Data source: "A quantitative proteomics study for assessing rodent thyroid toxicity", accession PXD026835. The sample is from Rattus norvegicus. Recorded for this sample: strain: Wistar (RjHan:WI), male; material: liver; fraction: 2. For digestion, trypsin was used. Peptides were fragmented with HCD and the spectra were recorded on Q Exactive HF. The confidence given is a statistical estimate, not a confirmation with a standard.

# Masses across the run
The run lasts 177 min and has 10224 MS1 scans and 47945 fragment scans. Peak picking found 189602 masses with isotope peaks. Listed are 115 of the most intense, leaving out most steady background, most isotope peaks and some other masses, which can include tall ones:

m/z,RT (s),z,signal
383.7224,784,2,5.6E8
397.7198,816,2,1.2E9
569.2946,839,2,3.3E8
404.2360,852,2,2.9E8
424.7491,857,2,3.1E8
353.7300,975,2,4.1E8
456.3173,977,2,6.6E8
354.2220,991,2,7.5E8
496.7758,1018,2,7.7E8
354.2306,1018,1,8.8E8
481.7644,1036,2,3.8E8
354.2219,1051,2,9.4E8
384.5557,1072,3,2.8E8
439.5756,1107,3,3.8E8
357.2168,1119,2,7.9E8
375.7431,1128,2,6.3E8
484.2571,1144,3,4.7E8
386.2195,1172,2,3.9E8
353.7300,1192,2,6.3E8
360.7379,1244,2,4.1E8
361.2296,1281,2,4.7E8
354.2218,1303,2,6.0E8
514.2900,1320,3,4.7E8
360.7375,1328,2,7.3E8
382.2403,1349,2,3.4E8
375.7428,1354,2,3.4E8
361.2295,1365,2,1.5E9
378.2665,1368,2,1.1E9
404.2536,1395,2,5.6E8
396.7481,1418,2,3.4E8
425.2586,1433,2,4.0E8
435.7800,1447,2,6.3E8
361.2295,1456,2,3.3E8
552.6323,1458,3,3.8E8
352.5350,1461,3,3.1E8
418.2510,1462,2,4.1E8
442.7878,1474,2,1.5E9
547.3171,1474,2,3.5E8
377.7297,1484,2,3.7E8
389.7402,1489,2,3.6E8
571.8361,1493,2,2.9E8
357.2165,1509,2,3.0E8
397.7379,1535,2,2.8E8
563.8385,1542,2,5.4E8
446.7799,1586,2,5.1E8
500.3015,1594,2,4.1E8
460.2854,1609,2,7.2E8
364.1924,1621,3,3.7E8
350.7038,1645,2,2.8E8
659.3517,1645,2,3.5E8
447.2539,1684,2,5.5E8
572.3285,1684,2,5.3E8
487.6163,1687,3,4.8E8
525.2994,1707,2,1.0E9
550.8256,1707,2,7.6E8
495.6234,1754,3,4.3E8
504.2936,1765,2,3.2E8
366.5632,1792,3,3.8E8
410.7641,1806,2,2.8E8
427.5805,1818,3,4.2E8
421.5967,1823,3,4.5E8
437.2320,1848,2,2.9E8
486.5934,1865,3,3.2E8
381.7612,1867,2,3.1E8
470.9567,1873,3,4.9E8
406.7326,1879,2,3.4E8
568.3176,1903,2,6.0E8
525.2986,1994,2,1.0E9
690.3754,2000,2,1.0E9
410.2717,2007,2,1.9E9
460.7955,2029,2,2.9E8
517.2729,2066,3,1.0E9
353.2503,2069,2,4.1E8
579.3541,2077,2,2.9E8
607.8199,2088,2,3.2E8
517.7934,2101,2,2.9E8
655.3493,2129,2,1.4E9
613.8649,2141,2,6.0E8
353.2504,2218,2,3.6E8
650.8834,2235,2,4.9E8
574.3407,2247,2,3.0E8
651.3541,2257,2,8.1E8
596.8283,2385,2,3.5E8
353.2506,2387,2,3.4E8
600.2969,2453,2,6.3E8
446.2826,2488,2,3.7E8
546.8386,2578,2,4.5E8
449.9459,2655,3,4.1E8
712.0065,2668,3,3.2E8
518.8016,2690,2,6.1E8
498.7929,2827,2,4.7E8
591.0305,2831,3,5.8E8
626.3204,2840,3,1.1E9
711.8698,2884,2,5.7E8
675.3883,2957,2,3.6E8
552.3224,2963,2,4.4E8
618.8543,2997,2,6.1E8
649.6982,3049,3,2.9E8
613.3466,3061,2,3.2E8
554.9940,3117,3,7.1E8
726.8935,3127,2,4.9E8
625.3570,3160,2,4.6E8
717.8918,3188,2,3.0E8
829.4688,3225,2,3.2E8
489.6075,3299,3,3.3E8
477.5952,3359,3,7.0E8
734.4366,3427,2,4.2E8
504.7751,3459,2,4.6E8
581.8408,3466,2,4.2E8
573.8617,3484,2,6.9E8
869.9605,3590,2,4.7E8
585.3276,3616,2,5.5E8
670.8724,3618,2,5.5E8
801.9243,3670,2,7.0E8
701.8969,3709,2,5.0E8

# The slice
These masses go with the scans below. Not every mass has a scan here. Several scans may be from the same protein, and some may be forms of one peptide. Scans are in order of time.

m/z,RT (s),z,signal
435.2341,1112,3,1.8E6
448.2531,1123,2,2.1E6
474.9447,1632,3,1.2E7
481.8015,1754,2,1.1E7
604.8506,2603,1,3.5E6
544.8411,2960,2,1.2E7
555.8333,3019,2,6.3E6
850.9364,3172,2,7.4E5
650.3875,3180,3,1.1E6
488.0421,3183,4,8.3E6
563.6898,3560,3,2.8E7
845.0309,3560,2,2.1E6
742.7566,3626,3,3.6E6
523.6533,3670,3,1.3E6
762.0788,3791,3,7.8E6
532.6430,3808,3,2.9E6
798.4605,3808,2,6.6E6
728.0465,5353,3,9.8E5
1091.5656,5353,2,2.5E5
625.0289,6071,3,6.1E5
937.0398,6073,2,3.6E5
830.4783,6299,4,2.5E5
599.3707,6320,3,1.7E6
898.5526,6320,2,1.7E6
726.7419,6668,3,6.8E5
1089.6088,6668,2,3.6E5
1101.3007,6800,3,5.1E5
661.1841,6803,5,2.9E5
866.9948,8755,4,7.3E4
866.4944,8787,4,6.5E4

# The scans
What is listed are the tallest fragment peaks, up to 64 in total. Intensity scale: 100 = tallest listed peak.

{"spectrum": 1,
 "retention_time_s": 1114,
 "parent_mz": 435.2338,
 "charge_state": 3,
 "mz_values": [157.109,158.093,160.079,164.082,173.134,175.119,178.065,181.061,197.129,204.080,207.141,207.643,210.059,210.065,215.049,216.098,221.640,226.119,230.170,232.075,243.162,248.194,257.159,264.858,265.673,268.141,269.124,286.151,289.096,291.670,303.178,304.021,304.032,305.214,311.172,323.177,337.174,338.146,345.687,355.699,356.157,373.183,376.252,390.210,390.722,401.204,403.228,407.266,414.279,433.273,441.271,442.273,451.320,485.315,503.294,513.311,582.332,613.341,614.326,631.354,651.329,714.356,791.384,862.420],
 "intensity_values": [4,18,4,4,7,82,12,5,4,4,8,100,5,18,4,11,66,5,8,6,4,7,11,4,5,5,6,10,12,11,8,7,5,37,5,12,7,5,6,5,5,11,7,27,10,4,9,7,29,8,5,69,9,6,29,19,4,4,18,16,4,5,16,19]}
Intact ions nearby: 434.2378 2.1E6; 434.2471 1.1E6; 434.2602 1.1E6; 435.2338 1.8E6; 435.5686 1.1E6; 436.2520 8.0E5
Ion assignments: 175.119 is y1, 303.178 is y2, 390.210 is y3, 503.294 is y4, 631.354 is y5, 791.384 is y6, 862.420 is y7, 442.273 is b1, 221.640 is b1++, 513.311 is b2, 257.159 is b2++, 337.174 is b3++, 401.204 is b4++, 157.109 is y1-H2O, 158.093 is y1-NH3, 286.151 is y2-NH3, 373.183 is y3-NH3, 613.341 is y5-H2O, 614.326 is y5-NH3, 414.279 is a1, 485.315 is a2, 204.080 is internal AC(cam)-CO, 216.098 is internal SQ, 232.075 is internal AC(cam), 289.096 is internal C(cam)Q, 305.214 is cleaved tag
Top candidate: (tmtpro)-HAC(cam)QLSQR
Estimated confidence: near certain, 99%
Protein: Pyridoxal-dependent decarboxylase domain-containing protein 1 (Pdxdc1, A0A1W2Q6L1)

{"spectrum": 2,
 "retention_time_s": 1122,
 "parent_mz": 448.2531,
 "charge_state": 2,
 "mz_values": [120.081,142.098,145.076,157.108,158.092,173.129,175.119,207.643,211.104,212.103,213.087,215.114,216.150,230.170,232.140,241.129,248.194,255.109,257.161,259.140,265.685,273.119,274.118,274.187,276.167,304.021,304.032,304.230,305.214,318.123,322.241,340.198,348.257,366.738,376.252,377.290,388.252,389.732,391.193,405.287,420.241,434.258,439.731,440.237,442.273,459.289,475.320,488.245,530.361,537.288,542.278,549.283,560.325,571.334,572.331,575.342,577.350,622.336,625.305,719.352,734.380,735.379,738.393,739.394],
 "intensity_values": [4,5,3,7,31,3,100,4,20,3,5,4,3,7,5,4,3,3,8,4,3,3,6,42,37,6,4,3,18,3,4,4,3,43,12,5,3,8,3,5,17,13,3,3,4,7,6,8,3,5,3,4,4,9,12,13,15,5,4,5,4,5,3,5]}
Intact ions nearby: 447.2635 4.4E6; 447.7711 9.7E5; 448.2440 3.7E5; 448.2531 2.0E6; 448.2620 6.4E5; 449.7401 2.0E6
Ion assignments: -
Top candidate: unidentified

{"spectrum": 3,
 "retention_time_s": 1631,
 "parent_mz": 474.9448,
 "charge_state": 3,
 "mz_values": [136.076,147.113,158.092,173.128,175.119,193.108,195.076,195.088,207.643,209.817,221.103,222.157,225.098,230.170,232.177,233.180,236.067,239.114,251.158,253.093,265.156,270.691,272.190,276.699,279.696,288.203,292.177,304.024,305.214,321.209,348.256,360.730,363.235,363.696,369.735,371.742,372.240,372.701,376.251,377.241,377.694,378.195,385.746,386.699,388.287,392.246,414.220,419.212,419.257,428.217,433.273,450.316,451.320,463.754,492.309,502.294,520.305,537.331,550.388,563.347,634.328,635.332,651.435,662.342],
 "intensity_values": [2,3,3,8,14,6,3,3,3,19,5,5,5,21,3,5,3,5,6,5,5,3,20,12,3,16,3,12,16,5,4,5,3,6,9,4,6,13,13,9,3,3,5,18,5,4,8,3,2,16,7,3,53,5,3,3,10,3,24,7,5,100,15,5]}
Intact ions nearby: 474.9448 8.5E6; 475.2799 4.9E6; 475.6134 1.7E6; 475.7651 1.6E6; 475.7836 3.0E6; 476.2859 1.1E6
Ion assignments: 451.320 is y1, 550.388 is y2, 651.435 is y3, 376.251 is b1, 433.273 is b2, 520.305 is b3, 635.332 is b4, 386.699 is b5++, 385.746 is y4-H2O++, 502.294 is b3-H2O, 377.694 is b5-H2O++, 428.217 is b6-H2O++, 348.256 is a1, 492.309 is a3, 221.103 is internal HT-H2O, 225.098 is internal DH-CO, 239.114 is internal HT, 253.093 is internal DH, 305.214 is cleaved tag
Top candidate: (tmtpro)-AGSDHTVK(tmtpro)
Estimated confidence: near certain, 99%
Protein: Peroxisomal bifunctional enzyme (Ehhadh, P07896)

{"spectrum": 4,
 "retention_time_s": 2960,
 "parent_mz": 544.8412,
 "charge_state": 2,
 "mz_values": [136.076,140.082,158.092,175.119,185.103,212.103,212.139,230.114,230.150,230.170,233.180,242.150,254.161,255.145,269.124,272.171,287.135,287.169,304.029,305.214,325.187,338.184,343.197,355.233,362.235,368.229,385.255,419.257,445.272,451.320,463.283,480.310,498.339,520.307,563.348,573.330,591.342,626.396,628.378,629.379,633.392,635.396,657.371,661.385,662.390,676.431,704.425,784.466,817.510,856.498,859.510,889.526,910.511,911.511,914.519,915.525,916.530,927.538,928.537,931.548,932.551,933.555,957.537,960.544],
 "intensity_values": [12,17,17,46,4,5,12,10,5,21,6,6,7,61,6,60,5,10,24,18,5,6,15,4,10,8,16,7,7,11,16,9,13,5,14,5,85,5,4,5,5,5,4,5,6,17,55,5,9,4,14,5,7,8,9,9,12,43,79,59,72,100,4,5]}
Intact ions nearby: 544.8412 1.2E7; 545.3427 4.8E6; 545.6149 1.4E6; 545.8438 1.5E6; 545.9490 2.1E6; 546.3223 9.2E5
Ion assignments: 175.119 is y1, 272.171 is y2, 385.255 is y3, 498.339 is y4, 626.396 is y5, 362.235 is b1, 463.283 is b2, 591.342 is b3, 704.425 is b4, 817.510 is b5, 158.092 is y1-NH3, 254.161 is y2-H2O, 255.145 is y2-NH3, 368.229 is y3-NH3, 445.272 is b2-H2O, 573.330 is b3-H2O, 563.348 is a3, 676.431 is a4, 325.187 is internal TQL-H2O, 343.197 is internal TQL, 355.233 is internal QLL, 305.214 is cleaved tag
Top candidate: (tmtpro)-GTQLLPR
Estimated confidence: near certain, 99%
Protein: Peroxisomal bifunctional enzyme (Ehhadh, P07896)

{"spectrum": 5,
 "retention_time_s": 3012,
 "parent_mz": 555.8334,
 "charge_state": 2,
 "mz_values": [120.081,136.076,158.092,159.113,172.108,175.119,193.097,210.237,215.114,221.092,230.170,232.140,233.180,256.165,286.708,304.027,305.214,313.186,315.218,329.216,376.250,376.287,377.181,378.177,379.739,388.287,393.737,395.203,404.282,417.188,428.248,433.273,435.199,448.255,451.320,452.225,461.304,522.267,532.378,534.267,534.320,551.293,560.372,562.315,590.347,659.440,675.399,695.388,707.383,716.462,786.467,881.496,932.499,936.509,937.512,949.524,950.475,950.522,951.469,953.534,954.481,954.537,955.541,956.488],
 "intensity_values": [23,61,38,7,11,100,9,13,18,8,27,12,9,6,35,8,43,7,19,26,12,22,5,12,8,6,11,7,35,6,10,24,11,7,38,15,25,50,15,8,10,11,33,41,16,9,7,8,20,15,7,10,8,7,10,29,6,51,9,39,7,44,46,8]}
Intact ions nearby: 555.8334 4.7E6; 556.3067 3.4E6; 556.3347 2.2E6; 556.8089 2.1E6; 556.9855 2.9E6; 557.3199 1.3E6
Ion assignments: 175.119 is y1, 232.140 is y2, 395.203 is y3, 452.225 is y4, 551.293 is y5, 707.383 is y7, 404.282 is b1, 461.304 is b2, 560.372 is b3, 659.440 is b4, 716.462 is b5, 158.092 is y1-NH3, 215.114 is y2-NH3, 378.177 is y3-NH3, 435.199 is y4-NH3, 534.267 is y5-NH3, 376.287 is a1, 532.378 is a3, 256.165 is internal GVV, 313.186 is internal GVVG, 377.181 is internal VGYG, 136.076 is Imm-Y, 305.214 is cleaved tag
Top candidate: (tmtpro)-VGVVGYGR
Estimated confidence: near certain, 99%
Protein: Aspartate dehydrogenase domain-containing protein (Aspdh, Q5I0J9)

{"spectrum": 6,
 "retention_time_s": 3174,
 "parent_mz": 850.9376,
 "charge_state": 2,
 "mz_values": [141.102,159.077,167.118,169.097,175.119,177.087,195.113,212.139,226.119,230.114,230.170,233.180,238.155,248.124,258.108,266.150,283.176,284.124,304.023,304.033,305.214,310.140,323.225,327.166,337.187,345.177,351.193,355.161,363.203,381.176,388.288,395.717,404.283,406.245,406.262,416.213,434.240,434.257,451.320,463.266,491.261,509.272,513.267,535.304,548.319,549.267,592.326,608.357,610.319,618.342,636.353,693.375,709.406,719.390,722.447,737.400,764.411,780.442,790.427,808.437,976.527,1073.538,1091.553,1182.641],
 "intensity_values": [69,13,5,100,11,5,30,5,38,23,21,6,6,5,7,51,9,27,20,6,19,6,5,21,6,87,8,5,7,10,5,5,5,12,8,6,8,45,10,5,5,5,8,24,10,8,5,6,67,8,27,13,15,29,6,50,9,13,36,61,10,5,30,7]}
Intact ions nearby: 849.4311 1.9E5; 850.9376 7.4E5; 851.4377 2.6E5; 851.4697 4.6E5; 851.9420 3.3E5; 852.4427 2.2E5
Ion assignments: 177.087 is y2, 248.124 is y3, 345.177 is y4, 416.213 is y5, 513.267 is y6, 610.319 is y7, 434.257 is b1, 535.304 is b2, 636.353 is b3, 737.400 is b4, 808.437 is b5, 976.527 is b7, 1091.553 is b8, 159.077 is y2-H2O, 230.114 is y3-H2O, 327.166 is y4-H2O, 618.342 is b3-H2O, 719.390 is b4-H2O, 790.427 is b5-H2O, 1073.538 is b8-H2O, 406.262 is a1, 608.357 is a3, 709.406 is a4, 780.442 is a5, 141.102 is internal AP-CO, 167.118 is internal PP-CO, 169.097 is internal AP, 195.113 is internal PP, 226.119 is internal PAG, 266.150 is internal PPA, 284.124 is internal PAD, 310.140 is internal DPP, 337.187 is internal PAPA, 355.161 is internal APAD, 363.203 is internal PPAP, 381.176 is internal PADP, 434.240 is internal PPAPA, 491.261 is internal PPAPAG, 549.267 is internal PADPPA, 305.214 is cleaved tag
Top candidate: (tmtpro)-ETTTAPADPPAPAGT
Estimated confidence: near certain, 99%
Protein: ATP-dependent Clp protease proteolytic subunit (Clpp, A6KQT9)

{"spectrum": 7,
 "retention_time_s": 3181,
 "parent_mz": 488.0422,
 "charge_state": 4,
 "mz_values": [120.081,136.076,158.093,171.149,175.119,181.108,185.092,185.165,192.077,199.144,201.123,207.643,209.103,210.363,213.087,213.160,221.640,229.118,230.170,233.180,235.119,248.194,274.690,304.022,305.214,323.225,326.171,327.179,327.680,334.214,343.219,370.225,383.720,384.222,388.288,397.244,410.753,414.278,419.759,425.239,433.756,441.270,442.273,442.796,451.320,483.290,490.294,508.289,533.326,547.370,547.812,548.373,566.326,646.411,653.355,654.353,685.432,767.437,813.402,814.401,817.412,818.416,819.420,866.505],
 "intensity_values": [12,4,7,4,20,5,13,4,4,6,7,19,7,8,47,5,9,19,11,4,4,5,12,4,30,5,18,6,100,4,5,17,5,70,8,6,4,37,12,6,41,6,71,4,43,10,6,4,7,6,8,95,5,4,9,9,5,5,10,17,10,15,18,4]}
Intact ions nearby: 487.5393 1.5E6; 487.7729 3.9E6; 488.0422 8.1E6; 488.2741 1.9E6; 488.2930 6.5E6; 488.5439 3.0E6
Ion assignments: 451.320 is y1, 548.373 is y2, 274.690 is y2++, 685.432 is y3, 343.219 is y3++, 442.273 is b1, 221.640 is b1++, 654.353 is b3, 327.680 is b3++, 767.437 is b4, 384.222 is b4++, 866.505 is b5, 433.756 is b5++, 483.290 is b6++, 547.812 is b7++, 370.225 is y4-NH3++, 419.759 is y5-NH3++, 533.326 is y7-H2O++, 414.278 is a1, 171.149 is internal VV-CO, 181.108 is internal AH-CO, 185.092 is internal PD-CO, 185.165 is internal LV-CO, 199.144 is internal VV, 201.123 is internal DL-CO, 209.103 is internal AH, 213.087 is internal PD, 213.160 is internal LV, 229.118 is internal DL, 235.119 is internal HP, 326.171 is internal PDL, 425.239 is internal PDLV, 441.270 is internal LVVE, 305.214 is cleaved tag
Top candidate: (tmtpro)-HPDLVVEVAHPK(tmtpro)
Estimated confidence: near certain, 99%
Protein: Aspartate dehydrogenase domain-containing protein (Aspdh, Q5I0J9)

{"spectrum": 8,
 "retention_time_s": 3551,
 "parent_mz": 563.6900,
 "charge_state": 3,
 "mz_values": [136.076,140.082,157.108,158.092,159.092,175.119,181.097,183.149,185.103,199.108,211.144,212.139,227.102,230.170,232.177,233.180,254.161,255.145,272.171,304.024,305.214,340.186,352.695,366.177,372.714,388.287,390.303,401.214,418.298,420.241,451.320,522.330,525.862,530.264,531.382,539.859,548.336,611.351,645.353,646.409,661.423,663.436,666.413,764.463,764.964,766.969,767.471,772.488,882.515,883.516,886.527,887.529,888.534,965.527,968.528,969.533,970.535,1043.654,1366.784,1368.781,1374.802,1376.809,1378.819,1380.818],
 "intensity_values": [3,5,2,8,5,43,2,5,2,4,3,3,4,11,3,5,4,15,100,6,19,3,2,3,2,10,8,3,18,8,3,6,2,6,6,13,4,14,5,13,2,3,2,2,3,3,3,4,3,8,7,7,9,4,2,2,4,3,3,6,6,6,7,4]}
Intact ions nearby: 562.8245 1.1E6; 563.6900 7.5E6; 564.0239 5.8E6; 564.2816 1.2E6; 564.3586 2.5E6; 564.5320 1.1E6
Ion assignments: 175.119 is y1, 272.171 is y2, 401.214 is y3, 611.351 is y5, 1043.654 is y6, 522.330 is y6++, 418.298 is b1, 531.382 is b2, 646.409 is b3, 539.859 is b4++, 157.108 is y1-H2O, 158.092 is y1-NH3, 254.161 is y2-H2O, 255.145 is y2-NH3, 390.303 is a1, 183.149 is internal PI-CO, 199.108 is internal EP-CO, 211.144 is internal PI, 227.102 is internal EP, 340.186 is internal PIE, 548.336 is internal DK(tmtpro), 661.423 is internal IDK(tmtpro), 772.488 is internal K(tmtpro)PIE, 305.214 is cleaved tag
Top candidate: (tmtpro)-IIDK(tmtpro)PIEPR
Estimated confidence: near certain, 99%
Protein: Peroxisomal bifunctional enzyme (Ehhadh, P07896)

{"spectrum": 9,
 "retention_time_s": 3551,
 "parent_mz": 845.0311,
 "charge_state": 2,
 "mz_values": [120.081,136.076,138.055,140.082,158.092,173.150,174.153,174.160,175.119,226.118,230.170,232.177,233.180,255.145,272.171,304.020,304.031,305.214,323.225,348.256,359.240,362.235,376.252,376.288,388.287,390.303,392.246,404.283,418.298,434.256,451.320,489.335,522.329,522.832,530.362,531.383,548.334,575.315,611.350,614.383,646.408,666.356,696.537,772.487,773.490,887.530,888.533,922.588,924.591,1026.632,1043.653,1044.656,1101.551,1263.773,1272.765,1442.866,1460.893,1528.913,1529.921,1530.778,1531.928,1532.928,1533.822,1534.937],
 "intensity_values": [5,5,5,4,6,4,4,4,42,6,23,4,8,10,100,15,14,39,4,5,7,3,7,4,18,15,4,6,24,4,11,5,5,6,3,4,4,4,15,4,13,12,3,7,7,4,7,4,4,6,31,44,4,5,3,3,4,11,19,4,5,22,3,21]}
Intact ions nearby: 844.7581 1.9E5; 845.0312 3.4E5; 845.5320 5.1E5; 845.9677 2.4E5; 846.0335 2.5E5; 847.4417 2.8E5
Same neutral mass as scan 8, at another charge and at about the same time. Recurring here: that scan's b1, b2, b3, y1, y2, y5, y6 and y6++.
Ion assignments: 175.119 is y1, 272.171 is y2, 611.350 is y5, 1043.653 is y6, 522.329 is y6++, 418.298 is b1, 531.383 is b2, 646.408 is b3, 158.092 is y1-NH3, 255.145 is y2-NH3, 1026.632 is y6-NH3, 390.303 is a1, 772.487 is internal K(tmtpro)PIE, 305.214 is cleaved tag, 522.832 is y6++ 13C
Top candidate: (tmtpro)-IIDK(tmtpro)PIEPR
Estimated confidence: near certain, 98%
Protein: Peroxisomal bifunctional enzyme (Ehhadh, P07896)

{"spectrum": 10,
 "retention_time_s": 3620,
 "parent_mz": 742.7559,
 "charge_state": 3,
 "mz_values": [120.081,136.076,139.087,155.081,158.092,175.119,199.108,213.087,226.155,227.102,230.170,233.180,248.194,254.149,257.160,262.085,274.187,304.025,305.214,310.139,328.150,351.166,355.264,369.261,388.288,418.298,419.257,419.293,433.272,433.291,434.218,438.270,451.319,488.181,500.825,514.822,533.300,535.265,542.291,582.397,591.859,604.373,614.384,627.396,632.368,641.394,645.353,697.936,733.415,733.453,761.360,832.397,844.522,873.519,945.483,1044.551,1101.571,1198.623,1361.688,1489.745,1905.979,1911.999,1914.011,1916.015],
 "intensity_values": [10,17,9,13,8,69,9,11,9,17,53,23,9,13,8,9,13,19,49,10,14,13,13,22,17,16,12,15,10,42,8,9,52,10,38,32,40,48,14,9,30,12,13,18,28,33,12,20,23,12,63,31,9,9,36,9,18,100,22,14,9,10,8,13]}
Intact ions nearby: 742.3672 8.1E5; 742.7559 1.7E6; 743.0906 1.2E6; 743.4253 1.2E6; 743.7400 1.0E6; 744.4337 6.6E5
Ion assignments: 175.119 is y1, 274.187 is y2, 434.218 is y3, 535.265 is y4, 761.360 is y6, 832.397 is y7, 945.483 is y8, 1044.551 is y9, 1101.571 is y10, 1198.623 is y11, 1361.688 is y12, 1489.745 is y13, 369.261 is b1++, 433.291 is b2++, 514.822 is b3++, 591.859 is b5++, 641.394 is b6++, 697.936 is b7++, 733.453 is b8++, 158.092 is y1-NH3, 257.160 is y2-NH3, 155.081 is internal PG, 199.108 is internal PE-CO, 227.102 is internal PE, 254.149 is internal PGV, 262.085 is internal TC(cam), 310.139 is internal PET-H2O, 328.150 is internal PET, 438.270 is internal PGVLA, 488.181 is internal PETC(cam), 136.076 is Imm-Y, 305.214 is cleaved tag
Top candidate: (tmtpro)-K(tmtpro)QYPGVLAPETC(cam)VR
Estimated confidence: near certain, 99%
Protein: Peroxisomal bifunctional enzyme (Ehhadh, P07896)

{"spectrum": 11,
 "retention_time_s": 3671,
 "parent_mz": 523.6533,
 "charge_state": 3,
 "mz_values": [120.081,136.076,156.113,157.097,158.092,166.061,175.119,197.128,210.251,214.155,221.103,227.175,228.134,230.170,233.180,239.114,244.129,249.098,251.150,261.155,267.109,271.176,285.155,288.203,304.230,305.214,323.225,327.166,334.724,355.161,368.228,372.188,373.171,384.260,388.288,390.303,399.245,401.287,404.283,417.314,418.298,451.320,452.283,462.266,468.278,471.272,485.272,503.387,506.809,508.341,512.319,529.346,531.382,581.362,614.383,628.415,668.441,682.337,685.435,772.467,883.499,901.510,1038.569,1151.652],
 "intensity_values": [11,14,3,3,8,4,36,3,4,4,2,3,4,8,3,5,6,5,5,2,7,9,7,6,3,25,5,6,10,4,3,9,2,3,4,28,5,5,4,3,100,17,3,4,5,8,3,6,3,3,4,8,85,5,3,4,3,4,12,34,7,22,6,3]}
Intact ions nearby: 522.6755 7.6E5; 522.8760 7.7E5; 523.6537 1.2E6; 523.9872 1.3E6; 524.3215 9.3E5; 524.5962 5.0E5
Ion assignments: 175.119 is y1, 288.203 is y2, 401.287 is y3, 529.346 is y4, 628.415 is y5, 685.435 is y6, 772.467 is y7, 901.510 is y8, 1038.569 is y9, 1151.652 is y10, 418.298 is b1, 531.382 is b2, 668.441 is b3, 334.724 is b3++, 399.245 is b4++, 471.272 is b6++, 158.092 is y1-NH3, 271.176 is y2-NH3, 384.260 is y3-NH3, 512.319 is y4-NH3, 883.499 is y8-H2O, 462.266 is b6-H2O++, 390.303 is a1, 503.387 is a2, 157.097 is internal GV, 227.175 is internal IL, 228.134 is internal VQ, 239.114 is internal HE-CO, 244.129 is internal SGV, 249.098 is internal HE-H2O, 251.150 is internal IH, 267.109 is internal HE, 285.155 is internal GVQ, 372.188 is internal SGVQ, 373.171 is internal ESGV, 305.214 is cleaved tag
Top candidate: (tmtpro)-IIHESGVQILR
Estimated confidence: near certain, 99%
Protein: Aspartate dehydrogenase domain-containing protein (Aspdh, Q5I0J9)

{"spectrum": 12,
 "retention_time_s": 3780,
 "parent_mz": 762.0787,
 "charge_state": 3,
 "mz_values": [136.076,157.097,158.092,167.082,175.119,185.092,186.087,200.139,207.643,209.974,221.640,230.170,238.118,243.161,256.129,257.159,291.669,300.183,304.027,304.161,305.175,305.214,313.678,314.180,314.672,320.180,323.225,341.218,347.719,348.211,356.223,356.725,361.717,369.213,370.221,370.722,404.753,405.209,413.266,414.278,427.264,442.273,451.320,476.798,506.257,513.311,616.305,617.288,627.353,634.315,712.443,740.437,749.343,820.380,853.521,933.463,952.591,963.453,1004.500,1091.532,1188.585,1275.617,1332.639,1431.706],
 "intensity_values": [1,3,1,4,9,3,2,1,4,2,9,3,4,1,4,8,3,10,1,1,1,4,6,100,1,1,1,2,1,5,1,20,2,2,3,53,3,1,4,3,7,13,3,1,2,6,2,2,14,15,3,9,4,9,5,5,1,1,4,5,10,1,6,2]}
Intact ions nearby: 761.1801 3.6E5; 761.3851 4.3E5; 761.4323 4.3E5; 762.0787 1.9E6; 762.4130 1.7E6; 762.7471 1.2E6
Ion assignments: 175.119 is y1, 304.161 is y2, 405.209 is y3, 506.257 is y4, 634.315 is y5, 749.343 is y6, 820.380 is y7, 933.463 is y8, 1004.500 is y9, 1091.532 is y10, 1188.585 is y11, 1275.617 is y12, 1332.639 is y13, 1431.706 is y14, 442.273 is b1, 221.640 is b1++, 513.311 is b2, 257.159 is b2++, 627.353 is b3, 314.180 is b3++, 740.437 is b4, 370.722 is b4++, 853.521 is b5, 427.264 is b5++, 952.591 is b6, 476.798 is b6++, 158.092 is y1-NH3, 616.305 is y5-H2O, 617.288 is y5-NH3, 305.175 is b3-H2O++, 361.717 is b4-H2O++, 414.278 is a1, 712.443 is a4, 157.097 is internal VG, 167.082 is internal SP-H2O, 185.092 is internal SP, 186.087 is internal AN, 238.118 is internal PSA-H2O, 256.129 is internal PSA, 341.218 is internal NLL, 369.213 is internal PSAL, 305.214 is cleaved tag
Top candidate: (tmtpro)-HANLLVGSPSALADQTTER
Estimated confidence: near certain, 99%
Protein: Aspartate dehydrogenase domain-containing protein (Aspdh, Q5I0J9)

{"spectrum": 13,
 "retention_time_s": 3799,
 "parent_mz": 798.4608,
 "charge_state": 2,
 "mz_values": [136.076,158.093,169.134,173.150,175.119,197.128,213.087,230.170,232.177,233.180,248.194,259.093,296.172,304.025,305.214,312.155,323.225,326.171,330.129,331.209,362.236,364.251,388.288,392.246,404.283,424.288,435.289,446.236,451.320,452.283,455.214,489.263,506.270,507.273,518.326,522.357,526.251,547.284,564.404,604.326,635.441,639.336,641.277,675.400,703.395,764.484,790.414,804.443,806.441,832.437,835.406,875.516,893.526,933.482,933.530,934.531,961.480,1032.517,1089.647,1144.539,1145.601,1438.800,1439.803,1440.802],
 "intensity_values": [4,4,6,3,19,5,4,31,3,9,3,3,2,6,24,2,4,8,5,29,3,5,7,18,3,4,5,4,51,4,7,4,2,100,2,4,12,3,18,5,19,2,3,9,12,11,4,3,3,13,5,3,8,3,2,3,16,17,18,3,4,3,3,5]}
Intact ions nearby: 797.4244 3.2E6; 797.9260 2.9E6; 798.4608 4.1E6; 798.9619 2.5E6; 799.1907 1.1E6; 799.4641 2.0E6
Ion assignments: 451.320 is y1, 564.404 is y2, 635.441 is y3, 764.484 is y4, 893.526 is y5, 1089.647 is y7, 392.246 is b1, 507.273 is b2, 604.326 is b3, 703.395 is b4, 832.437 is b5, 961.480 is b6, 1032.517 is b7, 1145.601 is b8, 875.516 is y5-H2O, 489.263 is b2-H2O, 364.251 is a1, 675.400 is a4, 804.443 is a5, 933.482 is a6, 169.134 is internal PV-CO, 197.128 is internal PV, 213.087 is internal DP, 259.093 is internal EE, 312.155 is internal DPV, 326.171 is internal PVE, 330.129 is internal EEA, 455.214 is internal PVEE, 526.251 is internal PVEEA, 639.336 is internal PVEEAI, 305.214 is cleaved tag
Top candidate: (tmtpro)-SDPVEEAIK(tmtpro)
Estimated confidence: near certain, 99%
Protein: Peroxisomal bifunctional enzyme (Ehhadh, P07896)

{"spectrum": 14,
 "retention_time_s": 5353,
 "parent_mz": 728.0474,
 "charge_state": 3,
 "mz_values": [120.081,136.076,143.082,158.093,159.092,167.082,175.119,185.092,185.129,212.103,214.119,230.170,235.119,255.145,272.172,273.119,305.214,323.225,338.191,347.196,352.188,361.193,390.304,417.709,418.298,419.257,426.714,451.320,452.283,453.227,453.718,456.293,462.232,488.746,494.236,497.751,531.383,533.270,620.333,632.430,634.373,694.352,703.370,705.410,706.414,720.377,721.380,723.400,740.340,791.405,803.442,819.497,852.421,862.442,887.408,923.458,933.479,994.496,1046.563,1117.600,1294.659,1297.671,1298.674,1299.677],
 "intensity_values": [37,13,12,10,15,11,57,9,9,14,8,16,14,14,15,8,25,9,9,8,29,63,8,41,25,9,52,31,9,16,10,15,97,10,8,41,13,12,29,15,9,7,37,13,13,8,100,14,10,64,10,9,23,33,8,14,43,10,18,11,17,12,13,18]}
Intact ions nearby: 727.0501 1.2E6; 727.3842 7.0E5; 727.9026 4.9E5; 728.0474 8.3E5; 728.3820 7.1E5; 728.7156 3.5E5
Ion assignments: 175.119 is y1, 494.236 is y4, 694.352 is y6, 791.405 is y7, 862.442 is y8, 933.479 is y9, 1046.563 is y10, 1117.600 is y11, 419.257 is b1, 620.333 is b3, 721.380 is b4, 852.421 is b5, 923.458 is b6, 994.496 is b7, 158.093 is y1-NH3, 273.119 is y2-NH3, 703.370 is b4-H2O, 214.119 is internal AAA, 120.081 is Imm-F, 305.214 is cleaved tag
Top candidate: (tmtpro)-NSNTMAAAALAAPSLGFDR
Estimated confidence: near certain, 99%
Protein: Aspartate dehydrogenase domain-containing protein (Aspdh, Q5I0J9)

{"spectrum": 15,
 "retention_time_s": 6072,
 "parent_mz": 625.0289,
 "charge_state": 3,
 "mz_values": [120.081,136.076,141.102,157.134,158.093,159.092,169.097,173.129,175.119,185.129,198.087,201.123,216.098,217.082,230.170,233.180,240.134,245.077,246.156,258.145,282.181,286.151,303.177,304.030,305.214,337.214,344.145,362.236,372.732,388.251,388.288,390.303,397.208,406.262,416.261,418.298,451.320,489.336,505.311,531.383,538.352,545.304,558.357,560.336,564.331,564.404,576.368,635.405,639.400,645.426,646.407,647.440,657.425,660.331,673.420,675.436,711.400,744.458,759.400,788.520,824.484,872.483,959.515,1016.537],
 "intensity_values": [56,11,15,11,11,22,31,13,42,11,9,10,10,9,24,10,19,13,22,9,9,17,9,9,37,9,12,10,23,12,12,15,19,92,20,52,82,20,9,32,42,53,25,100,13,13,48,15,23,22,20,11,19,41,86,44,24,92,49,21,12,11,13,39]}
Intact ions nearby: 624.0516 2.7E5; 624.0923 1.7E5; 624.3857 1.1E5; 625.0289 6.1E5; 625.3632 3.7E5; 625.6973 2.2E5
Ion assignments: 175.119 is y1, 303.177 is y2, 416.261 is y3, 545.304 is y4, 660.331 is y5, 759.400 is y6, 872.483 is y7, 959.515 is y8, 1016.537 is y9, 406.262 is b1, 560.336 is b3, 673.420 is b4, 744.458 is b5, 158.093 is y1-NH3, 286.151 is y2-NH3, 645.426 is a4, 240.134 is internal LGS-H2O, 258.145 is internal LGS, 344.145 is internal VDE, 305.214 is cleaved tag
Top candidate: (tmtpro)-TPGLALGSLVDEIQR
Estimated confidence: near certain, 99%
Protein: Peroxisomal bifunctional enzyme (Ehhadh, P07896)

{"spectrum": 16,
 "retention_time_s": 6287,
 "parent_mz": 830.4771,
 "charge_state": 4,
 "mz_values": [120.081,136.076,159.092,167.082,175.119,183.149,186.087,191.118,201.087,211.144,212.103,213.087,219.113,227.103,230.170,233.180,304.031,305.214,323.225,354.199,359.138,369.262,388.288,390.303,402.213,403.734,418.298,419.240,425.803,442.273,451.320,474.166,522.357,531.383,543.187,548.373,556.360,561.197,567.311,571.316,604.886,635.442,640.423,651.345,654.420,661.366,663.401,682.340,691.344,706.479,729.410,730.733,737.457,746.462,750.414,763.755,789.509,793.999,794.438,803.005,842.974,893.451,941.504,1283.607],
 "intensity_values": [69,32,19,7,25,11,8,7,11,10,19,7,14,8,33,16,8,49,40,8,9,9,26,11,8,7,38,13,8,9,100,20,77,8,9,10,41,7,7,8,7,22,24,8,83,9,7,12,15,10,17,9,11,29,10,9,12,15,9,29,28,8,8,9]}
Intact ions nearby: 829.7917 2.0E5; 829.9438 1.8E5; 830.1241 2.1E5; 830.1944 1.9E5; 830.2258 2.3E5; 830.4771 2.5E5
Ion assignments: 451.320 is y1, 522.357 is y2, 635.442 is y3, 706.479 is y4, 418.298 is b1, 556.360 is b4++, 604.886 is b5++, 654.420 is b6++, 746.462 is b8++, 803.005 is b9++, 737.457 is b8-H2O++, 793.999 is b9-H2O++, 390.303 is a1, 183.149 is internal LP-CO, 191.118 is internal FA-CO, 201.087 is internal AE, 211.144 is internal LP, 212.103 is internal PN, 219.113 is internal FA, 359.138 is internal PNM(ox), 474.166 is internal PNM(ox)D, 561.197 is internal PNM(ox)DS, 120.081 is Imm-F, 305.214 is cleaved tag
Top candidate: (tmtpro)-IFNK(tmtpro)PVPSLPNM(ox)DSVFAEAIAK(tmtpro) with an M+2 precursor
Estimated confidence: very likely, 90%
Protein: Peroxisomal bifunctional enzyme (Ehhadh, P07896)

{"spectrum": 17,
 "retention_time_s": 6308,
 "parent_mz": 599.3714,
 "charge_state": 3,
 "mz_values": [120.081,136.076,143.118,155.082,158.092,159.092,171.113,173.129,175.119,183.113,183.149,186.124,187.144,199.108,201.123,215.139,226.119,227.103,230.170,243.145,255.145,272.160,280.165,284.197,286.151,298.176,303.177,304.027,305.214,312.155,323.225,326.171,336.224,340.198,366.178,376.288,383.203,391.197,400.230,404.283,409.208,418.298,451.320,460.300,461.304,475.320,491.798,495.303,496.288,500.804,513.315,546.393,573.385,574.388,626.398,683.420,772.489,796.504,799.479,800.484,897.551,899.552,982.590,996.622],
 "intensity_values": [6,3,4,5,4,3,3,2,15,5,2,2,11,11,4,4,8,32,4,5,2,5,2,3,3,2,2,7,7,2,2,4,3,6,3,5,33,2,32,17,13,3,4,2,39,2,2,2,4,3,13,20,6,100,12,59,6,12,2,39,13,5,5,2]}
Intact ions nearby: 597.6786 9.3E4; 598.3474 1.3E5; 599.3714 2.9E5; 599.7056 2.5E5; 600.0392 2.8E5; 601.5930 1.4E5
Ion assignments: 175.119 is y1, 303.177 is y3, 400.230 is y4, 513.315 is y5, 626.398 is y6, 683.420 is y7, 796.504 is y8, 897.551 is y9, 996.622 is y10, 404.283 is b1, 461.304 is b2, 574.388 is b3, 800.484 is b5, 899.552 is b6, 158.092 is y1-NH3, 286.151 is y3-NH3, 383.203 is y4-NH3, 496.288 is y5-NH3, 982.590 is b7-H2O, 376.288 is a1, 546.393 is a3, 772.489 is a5, 143.118 is internal GL-CO, 155.082 is internal PG, 171.113 is internal GL, 173.129 is internal VT-CO, 183.113 is internal VT-H2O, 187.144 is internal TL-CO, 199.108 is internal PE-CO, 201.123 is internal VT, 215.139 is internal TL, 226.119 is internal PGA, 227.103 is internal PE, 272.160 is internal TLG, 284.197 is internal LGI, 326.171 is internal PEV, 305.214 is cleaved tag
Top candidate: (tmtpro)-VGLPEVTLGILPGAR
Estimated confidence: near certain, 99%
Protein: Peroxisomal bifunctional enzyme (Ehhadh, P07896)

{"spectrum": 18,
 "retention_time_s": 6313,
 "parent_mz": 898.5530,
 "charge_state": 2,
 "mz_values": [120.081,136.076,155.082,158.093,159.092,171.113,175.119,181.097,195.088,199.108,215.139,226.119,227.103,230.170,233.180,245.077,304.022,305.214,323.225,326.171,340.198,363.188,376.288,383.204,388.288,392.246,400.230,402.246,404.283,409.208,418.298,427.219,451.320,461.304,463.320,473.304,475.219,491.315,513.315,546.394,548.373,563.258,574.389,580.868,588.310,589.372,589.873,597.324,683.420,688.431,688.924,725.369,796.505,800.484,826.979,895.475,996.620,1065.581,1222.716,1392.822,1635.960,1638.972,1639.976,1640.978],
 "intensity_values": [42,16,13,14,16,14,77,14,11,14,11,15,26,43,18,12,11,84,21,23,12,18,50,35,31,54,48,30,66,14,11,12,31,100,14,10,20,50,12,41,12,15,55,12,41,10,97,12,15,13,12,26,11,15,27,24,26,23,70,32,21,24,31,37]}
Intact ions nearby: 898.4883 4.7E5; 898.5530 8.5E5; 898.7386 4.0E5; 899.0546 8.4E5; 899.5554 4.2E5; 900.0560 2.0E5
The same neutral mass as scan 17, at another charge and at about the same time. Recurring here: that scan's b3, b5, y1, y4, y5, y7, y8 and y10.
Ion assignments: 175.119 is y1, 400.230 is y4, 513.315 is y5, 683.420 is y7, 796.505 is y8, 996.620 is y10, 1222.716 is y12, 1392.822 is y14, 404.283 is b1, 461.304 is b2, 574.389 is b3, 800.484 is b5, 158.093 is y1-NH3, 383.204 is y4-NH3, 376.288 is a1, 546.394 is a3, 226.119 is internal PGA, 326.171 is internal PEV, 427.219 is internal PEVT, 597.324 is internal PEVTLG, 305.214 is cleaved tag
Top candidate: (tmtpro)-VGLPEVTLGILPGAR
Estimated confidence: near certain, 99%
Protein: Peroxisomal bifunctional enzyme (Ehhadh, P07896)

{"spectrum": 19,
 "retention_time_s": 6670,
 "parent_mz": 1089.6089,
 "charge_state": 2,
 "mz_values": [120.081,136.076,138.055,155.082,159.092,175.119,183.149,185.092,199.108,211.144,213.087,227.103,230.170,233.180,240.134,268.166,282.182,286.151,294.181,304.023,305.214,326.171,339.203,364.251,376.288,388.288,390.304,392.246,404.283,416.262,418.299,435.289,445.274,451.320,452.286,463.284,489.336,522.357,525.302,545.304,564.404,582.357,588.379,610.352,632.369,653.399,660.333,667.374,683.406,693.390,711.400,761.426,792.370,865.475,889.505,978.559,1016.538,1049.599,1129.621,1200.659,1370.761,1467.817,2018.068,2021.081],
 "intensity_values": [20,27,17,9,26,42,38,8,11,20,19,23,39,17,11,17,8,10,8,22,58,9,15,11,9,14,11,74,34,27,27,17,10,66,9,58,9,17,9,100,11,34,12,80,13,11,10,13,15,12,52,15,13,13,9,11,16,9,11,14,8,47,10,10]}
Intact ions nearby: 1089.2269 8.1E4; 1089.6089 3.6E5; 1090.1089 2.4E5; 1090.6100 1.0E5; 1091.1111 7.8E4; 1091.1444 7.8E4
Relative to scan 15, this peptide measures about 305.14 Da heavier. The peaks in common include that scan's y1, y3, y4, y5 and y9. Shifted by that mass: that scan's b1 to 711.400 (b4 here), b3 to 865.475 (b6 here), b4 to 978.559 (b7 here), b5 to 1049.599 (b8 here).
Ion assignments: 175.119 is y1, 416.262 is y3, 545.304 is y4, 660.333 is y5, 1016.538 is y9, 1129.621 is y10, 1200.659 is y11, 1370.761 is y13, 1467.817 is y14, 392.246 is b1, 463.284 is b2, 610.352 is b3, 711.400 is b4, 865.475 is b6, 978.559 is b7, 1049.599 is b8, 286.151 is y2-NH3, 445.274 is b2-H2O, 693.390 is b4-H2O, 364.251 is a1, 435.289 is a2, 582.357 is a3, 683.406 is a4, 155.082 is internal PG, 199.108 is internal TP, 268.166 is internal PGL, 339.203 is internal PGLA, 452.286 is internal PGLAL, 120.081 is Imm-F, 305.214 is cleaved tag
Top candidate: (tmtpro)-SAFTPGLALGSLVDEIQR
Estimated confidence: near certain, 99%
Protein: Peroxisomal bifunctional enzyme (Ehhadh, P07896)

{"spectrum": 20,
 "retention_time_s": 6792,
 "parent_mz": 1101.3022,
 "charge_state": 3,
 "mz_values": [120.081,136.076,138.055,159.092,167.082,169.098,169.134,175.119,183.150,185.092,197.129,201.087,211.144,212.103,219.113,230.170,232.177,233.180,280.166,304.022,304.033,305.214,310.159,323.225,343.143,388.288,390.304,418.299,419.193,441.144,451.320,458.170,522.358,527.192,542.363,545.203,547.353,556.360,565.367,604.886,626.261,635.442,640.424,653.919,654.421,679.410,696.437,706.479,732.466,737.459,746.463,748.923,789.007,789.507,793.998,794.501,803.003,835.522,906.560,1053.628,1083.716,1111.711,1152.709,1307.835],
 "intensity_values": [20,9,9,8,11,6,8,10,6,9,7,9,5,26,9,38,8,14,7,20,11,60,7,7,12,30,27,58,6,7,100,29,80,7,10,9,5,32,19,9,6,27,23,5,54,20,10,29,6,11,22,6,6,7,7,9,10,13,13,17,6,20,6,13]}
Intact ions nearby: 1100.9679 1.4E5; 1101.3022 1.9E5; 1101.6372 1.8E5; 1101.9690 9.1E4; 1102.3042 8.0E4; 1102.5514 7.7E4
Ion assignments: 451.320 is y1, 522.358 is y2, 635.442 is y3, 706.479 is y4, 835.522 is y5, 906.560 is y6, 1053.628 is y7, 418.299 is b1, 565.367 is b2, 679.410 is b3, 1111.711 is b4, 556.360 is b4++, 604.886 is b5++, 1307.835 is b6, 654.421 is b6++, 746.463 is b8++, 803.003 is b9++, 547.353 is b2-H2O, 737.459 is b8-H2O++, 793.998 is b9-H2O++, 390.304 is a1, 1083.716 is a4, 167.082 is internal PS-H2O, 169.134 is internal PV-CO, 183.150 is internal LP-CO, 185.092 is internal PS, 197.129 is internal PV, 201.087 is internal AE, 211.144 is internal LP, 212.103 is internal PN, 219.113 is internal FA, 343.143 is internal PNM, 419.193 is internal FAEA, 458.170 is internal PNMD, 545.203 is internal PNMDS, 120.081 is Imm-F, 305.214 is cleaved tag, 794.501 is b9-H2O++ 13C
Top candidate: (tmtpro)-IFNK(tmtpro)PVPSLPNMDSVFAEAIAK(tmtpro) with an M+1 precursor
Estimated confidence: near certain, 98%
Protein: Peroxisomal bifunctional enzyme (Ehhadh, P07896)

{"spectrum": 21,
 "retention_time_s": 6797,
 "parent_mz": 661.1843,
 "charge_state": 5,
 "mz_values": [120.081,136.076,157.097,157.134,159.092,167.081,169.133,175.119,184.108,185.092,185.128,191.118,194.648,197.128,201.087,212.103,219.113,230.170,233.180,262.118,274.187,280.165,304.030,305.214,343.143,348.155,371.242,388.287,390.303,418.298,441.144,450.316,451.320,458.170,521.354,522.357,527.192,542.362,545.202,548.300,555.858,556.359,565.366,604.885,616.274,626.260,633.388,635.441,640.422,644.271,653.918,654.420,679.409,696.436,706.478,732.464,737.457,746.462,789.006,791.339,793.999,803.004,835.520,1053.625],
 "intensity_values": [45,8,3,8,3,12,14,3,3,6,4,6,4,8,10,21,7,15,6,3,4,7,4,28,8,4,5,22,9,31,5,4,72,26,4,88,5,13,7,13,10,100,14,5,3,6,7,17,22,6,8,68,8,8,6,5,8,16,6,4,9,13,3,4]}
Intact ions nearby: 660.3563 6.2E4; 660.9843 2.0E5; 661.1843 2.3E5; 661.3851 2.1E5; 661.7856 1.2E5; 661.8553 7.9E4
Ion assignments: 451.320 is y1, 522.357 is y2, 635.441 is y3, 706.478 is y4, 835.520 is y5, 1053.625 is y7, 418.298 is b1, 565.366 is b2, 679.409 is b3, 556.359 is b4++, 604.885 is b5++, 654.420 is b6++, 746.462 is b8++, 803.004 is b9++, 737.457 is b8-H2O++, 793.999 is b9-H2O++, 390.303 is a1, 157.097 is internal PS-CO, 157.134 is internal AI-CO, 167.081 is internal PS-H2O, 169.133 is internal PV-CO, 184.108 is internal PN-CO, 185.092 is internal PS, 185.128 is internal AI, 191.118 is internal FA-CO, 197.128 is internal PV, 201.087 is internal AE, 212.103 is internal PN, 219.113 is internal FA, 262.118 is internal FN, 343.143 is internal PNM, 348.155 is internal FAE, 458.170 is internal PNMD, 545.202 is internal PNMDS, 644.271 is internal PNMDSV, 120.081 is Imm-F, 305.214 is cleaved tag
Top candidate: (tmtpro)-IFNK(tmtpro)PVPSLPNMDSVFAEAIAK(tmtpro) with an M+1 precursor
Estimated confidence: near certain, 98%
Protein: Peroxisomal bifunctional enzyme (Ehhadh, P07896)

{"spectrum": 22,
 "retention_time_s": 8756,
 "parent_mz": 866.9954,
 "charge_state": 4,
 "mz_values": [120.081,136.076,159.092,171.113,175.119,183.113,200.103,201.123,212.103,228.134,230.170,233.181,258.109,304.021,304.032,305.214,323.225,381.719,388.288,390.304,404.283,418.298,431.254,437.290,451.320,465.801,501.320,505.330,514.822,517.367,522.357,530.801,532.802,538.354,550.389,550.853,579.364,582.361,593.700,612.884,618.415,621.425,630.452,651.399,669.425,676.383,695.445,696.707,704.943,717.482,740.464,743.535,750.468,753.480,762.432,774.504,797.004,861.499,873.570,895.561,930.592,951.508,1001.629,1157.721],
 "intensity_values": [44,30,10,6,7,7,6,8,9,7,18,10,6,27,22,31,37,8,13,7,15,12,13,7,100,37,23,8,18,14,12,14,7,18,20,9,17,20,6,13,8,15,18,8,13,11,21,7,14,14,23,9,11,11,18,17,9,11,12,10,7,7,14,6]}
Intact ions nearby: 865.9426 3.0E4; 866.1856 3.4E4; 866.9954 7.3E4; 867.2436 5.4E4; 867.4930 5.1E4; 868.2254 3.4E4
Ion assignments: 175.119 is y1, 514.822 is b3++, 612.884 is b5++, 669.425 is b6++, 704.943 is b7++, 740.464 is b8++, 797.004 is b9++, 136.076 is Imm-Y, 305.214 is cleaved tag
Top candidate: (tmtpro)-YQK(tmtpro)PVLAAIQGVALGGGLELALGC(cam)HYR with an M+2 precursor
Estimated confidence: likely, 75%
Protein: Peroxisomal bifunctional enzyme (Ehhadh, P07896), if the peptide is right

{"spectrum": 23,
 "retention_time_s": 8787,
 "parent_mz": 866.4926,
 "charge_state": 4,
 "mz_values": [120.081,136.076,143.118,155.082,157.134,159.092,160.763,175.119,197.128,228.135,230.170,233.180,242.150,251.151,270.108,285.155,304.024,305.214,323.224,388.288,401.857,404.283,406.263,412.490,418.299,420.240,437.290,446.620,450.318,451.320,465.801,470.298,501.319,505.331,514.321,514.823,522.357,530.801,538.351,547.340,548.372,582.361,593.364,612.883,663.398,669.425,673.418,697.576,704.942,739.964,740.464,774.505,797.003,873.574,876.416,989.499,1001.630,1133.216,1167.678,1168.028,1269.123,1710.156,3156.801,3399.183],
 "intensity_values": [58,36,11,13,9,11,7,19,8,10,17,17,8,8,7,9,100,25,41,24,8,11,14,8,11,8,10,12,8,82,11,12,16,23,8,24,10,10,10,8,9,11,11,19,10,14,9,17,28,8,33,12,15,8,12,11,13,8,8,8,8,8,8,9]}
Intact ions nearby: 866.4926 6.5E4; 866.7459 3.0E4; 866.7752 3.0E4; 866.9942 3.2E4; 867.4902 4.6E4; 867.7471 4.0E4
Ion assignments: 175.119 is y1, 876.416 is y7, 989.499 is y8, 514.823 is b3++, 612.883 is b5++, 669.425 is b6++, 704.942 is b7++, 740.464 is b8++, 797.003 is b9++, 228.135 is internal GVA, 242.150 is internal ALG, 285.155 is internal QGV, 136.076 is Imm-Y, 305.214 is cleaved tag
Top candidate: (tmtpro)-YQK(tmtpro)PVLAAIQGVALGGGLELALGC(cam)HYR
Estimated confidence: very likely, 90%
Protein: Peroxisomal bifunctional enzyme (Ehhadh, P07896)

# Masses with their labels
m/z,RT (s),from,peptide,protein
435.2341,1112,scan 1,(tmtpro)-HAC(cam)QLSQR,Pdxdc1
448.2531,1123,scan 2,unknown,-
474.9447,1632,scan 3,(tmtpro)-AGSDHTVK(tmtpro),Ehhadh
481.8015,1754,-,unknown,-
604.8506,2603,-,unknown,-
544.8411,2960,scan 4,(tmtpro)-GTQLLPR,Ehhadh
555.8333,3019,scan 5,(tmtpro)-VGVVGYGR,Aspdh
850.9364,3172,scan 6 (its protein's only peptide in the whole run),(tmtpro)-ETTTAPADPPAPAGT,Clpp (rests on one peptide)
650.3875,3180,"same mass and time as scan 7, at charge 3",(tmtpro)-HPDLVVEVAHPK(tmtpro),Aspdh
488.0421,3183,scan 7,(tmtpro)-HPDLVVEVAHPK(tmtpro),Aspdh
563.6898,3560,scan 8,(tmtpro)-IIDK(tmtpro)PIEPR,Ehhadh
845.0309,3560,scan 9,(tmtpro)-IIDK(tmtpro)PIEPR,Ehhadh
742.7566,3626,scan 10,(tmtpro)-K(tmtpro)QYPGVLAPETC(cam)VR,Ehhadh
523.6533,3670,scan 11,(tmtpro)-IIHESGVQILR,Aspdh
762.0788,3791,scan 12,(tmtpro)-HANLLVGSPSALADQTTER,Aspdh
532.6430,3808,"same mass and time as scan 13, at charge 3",(tmtpro)-SDPVEEAIK(tmtpro),Ehhadh
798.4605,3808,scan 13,(tmtpro)-SDPVEEAIK(tmtpro),Ehhadh
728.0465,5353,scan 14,(tmtpro)-NSNTMAAAALAAPSLGFDR,Aspdh
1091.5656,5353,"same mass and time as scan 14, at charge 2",(tmtpro)-NSNTMAAAALAAPSLGFDR,Aspdh
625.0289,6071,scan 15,(tmtpro)-TPGLALGSLVDEIQR,Ehhadh
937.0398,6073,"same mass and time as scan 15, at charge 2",(tmtpro)-TPGLALGSLVDEIQR,Ehhadh
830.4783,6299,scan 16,(tmtpro)-IFNK(tmtpro)PVPSLPNM(ox)DSVFAEAIAK(tmtpro) with an M+2 precursor,Ehhadh
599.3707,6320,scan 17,(tmtpro)-VGLPEVTLGILPGAR,Ehhadh
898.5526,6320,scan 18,(tmtpro)-VGLPEVTLGILPGAR,Ehhadh
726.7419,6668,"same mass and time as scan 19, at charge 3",(tmtpro)-SAFTPGLALGSLVDEIQR,Ehhadh
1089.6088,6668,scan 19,(tmtpro)-SAFTPGLALGSLVDEIQR,Ehhadh
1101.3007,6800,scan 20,(tmtpro)-IFNK(tmtpro)PVPSLPNMDSVFAEAIAK(tmtpro) with an M+1 precursor,Ehhadh
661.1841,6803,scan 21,(tmtpro)-IFNK(tmtpro)PVPSLPNMDSVFAEAIAK(tmtpro) with an M+1 precursor,Ehhadh
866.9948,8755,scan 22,(tmtpro)-YQK(tmtpro)PVLAAIQGVALGGGLELALGC(cam)HYR with an M+2 precursor (uncertain),"Ehhadh, if the peptide is right"
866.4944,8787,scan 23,(tmtpro)-YQK(tmtpro)PVLAAIQGVALGGGLELALGC(cam)HYR,Ehhadh

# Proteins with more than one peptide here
- Scans 3, 4, 8, 9, 10, 13, 15, 16, 17, 18, 19, 20, 21 and 23: 10 peptides of Peroxisomal bifunctional enzyme (Ehhadh, P07896). These scans cover residues 39-46, 67-111, 119-140, 174-182, 187-195, 197-218 and 221-234 of its 722 residues. Scan 22 may belong here too.
- Scans 5, 7, 11, 12 and 14: 5 peptides of Aspartate dehydrogenase domain-containing protein (Aspdh, Q5I0J9). These scans cover residues 13-20, 71-112 and 194-212 of its 297 residues.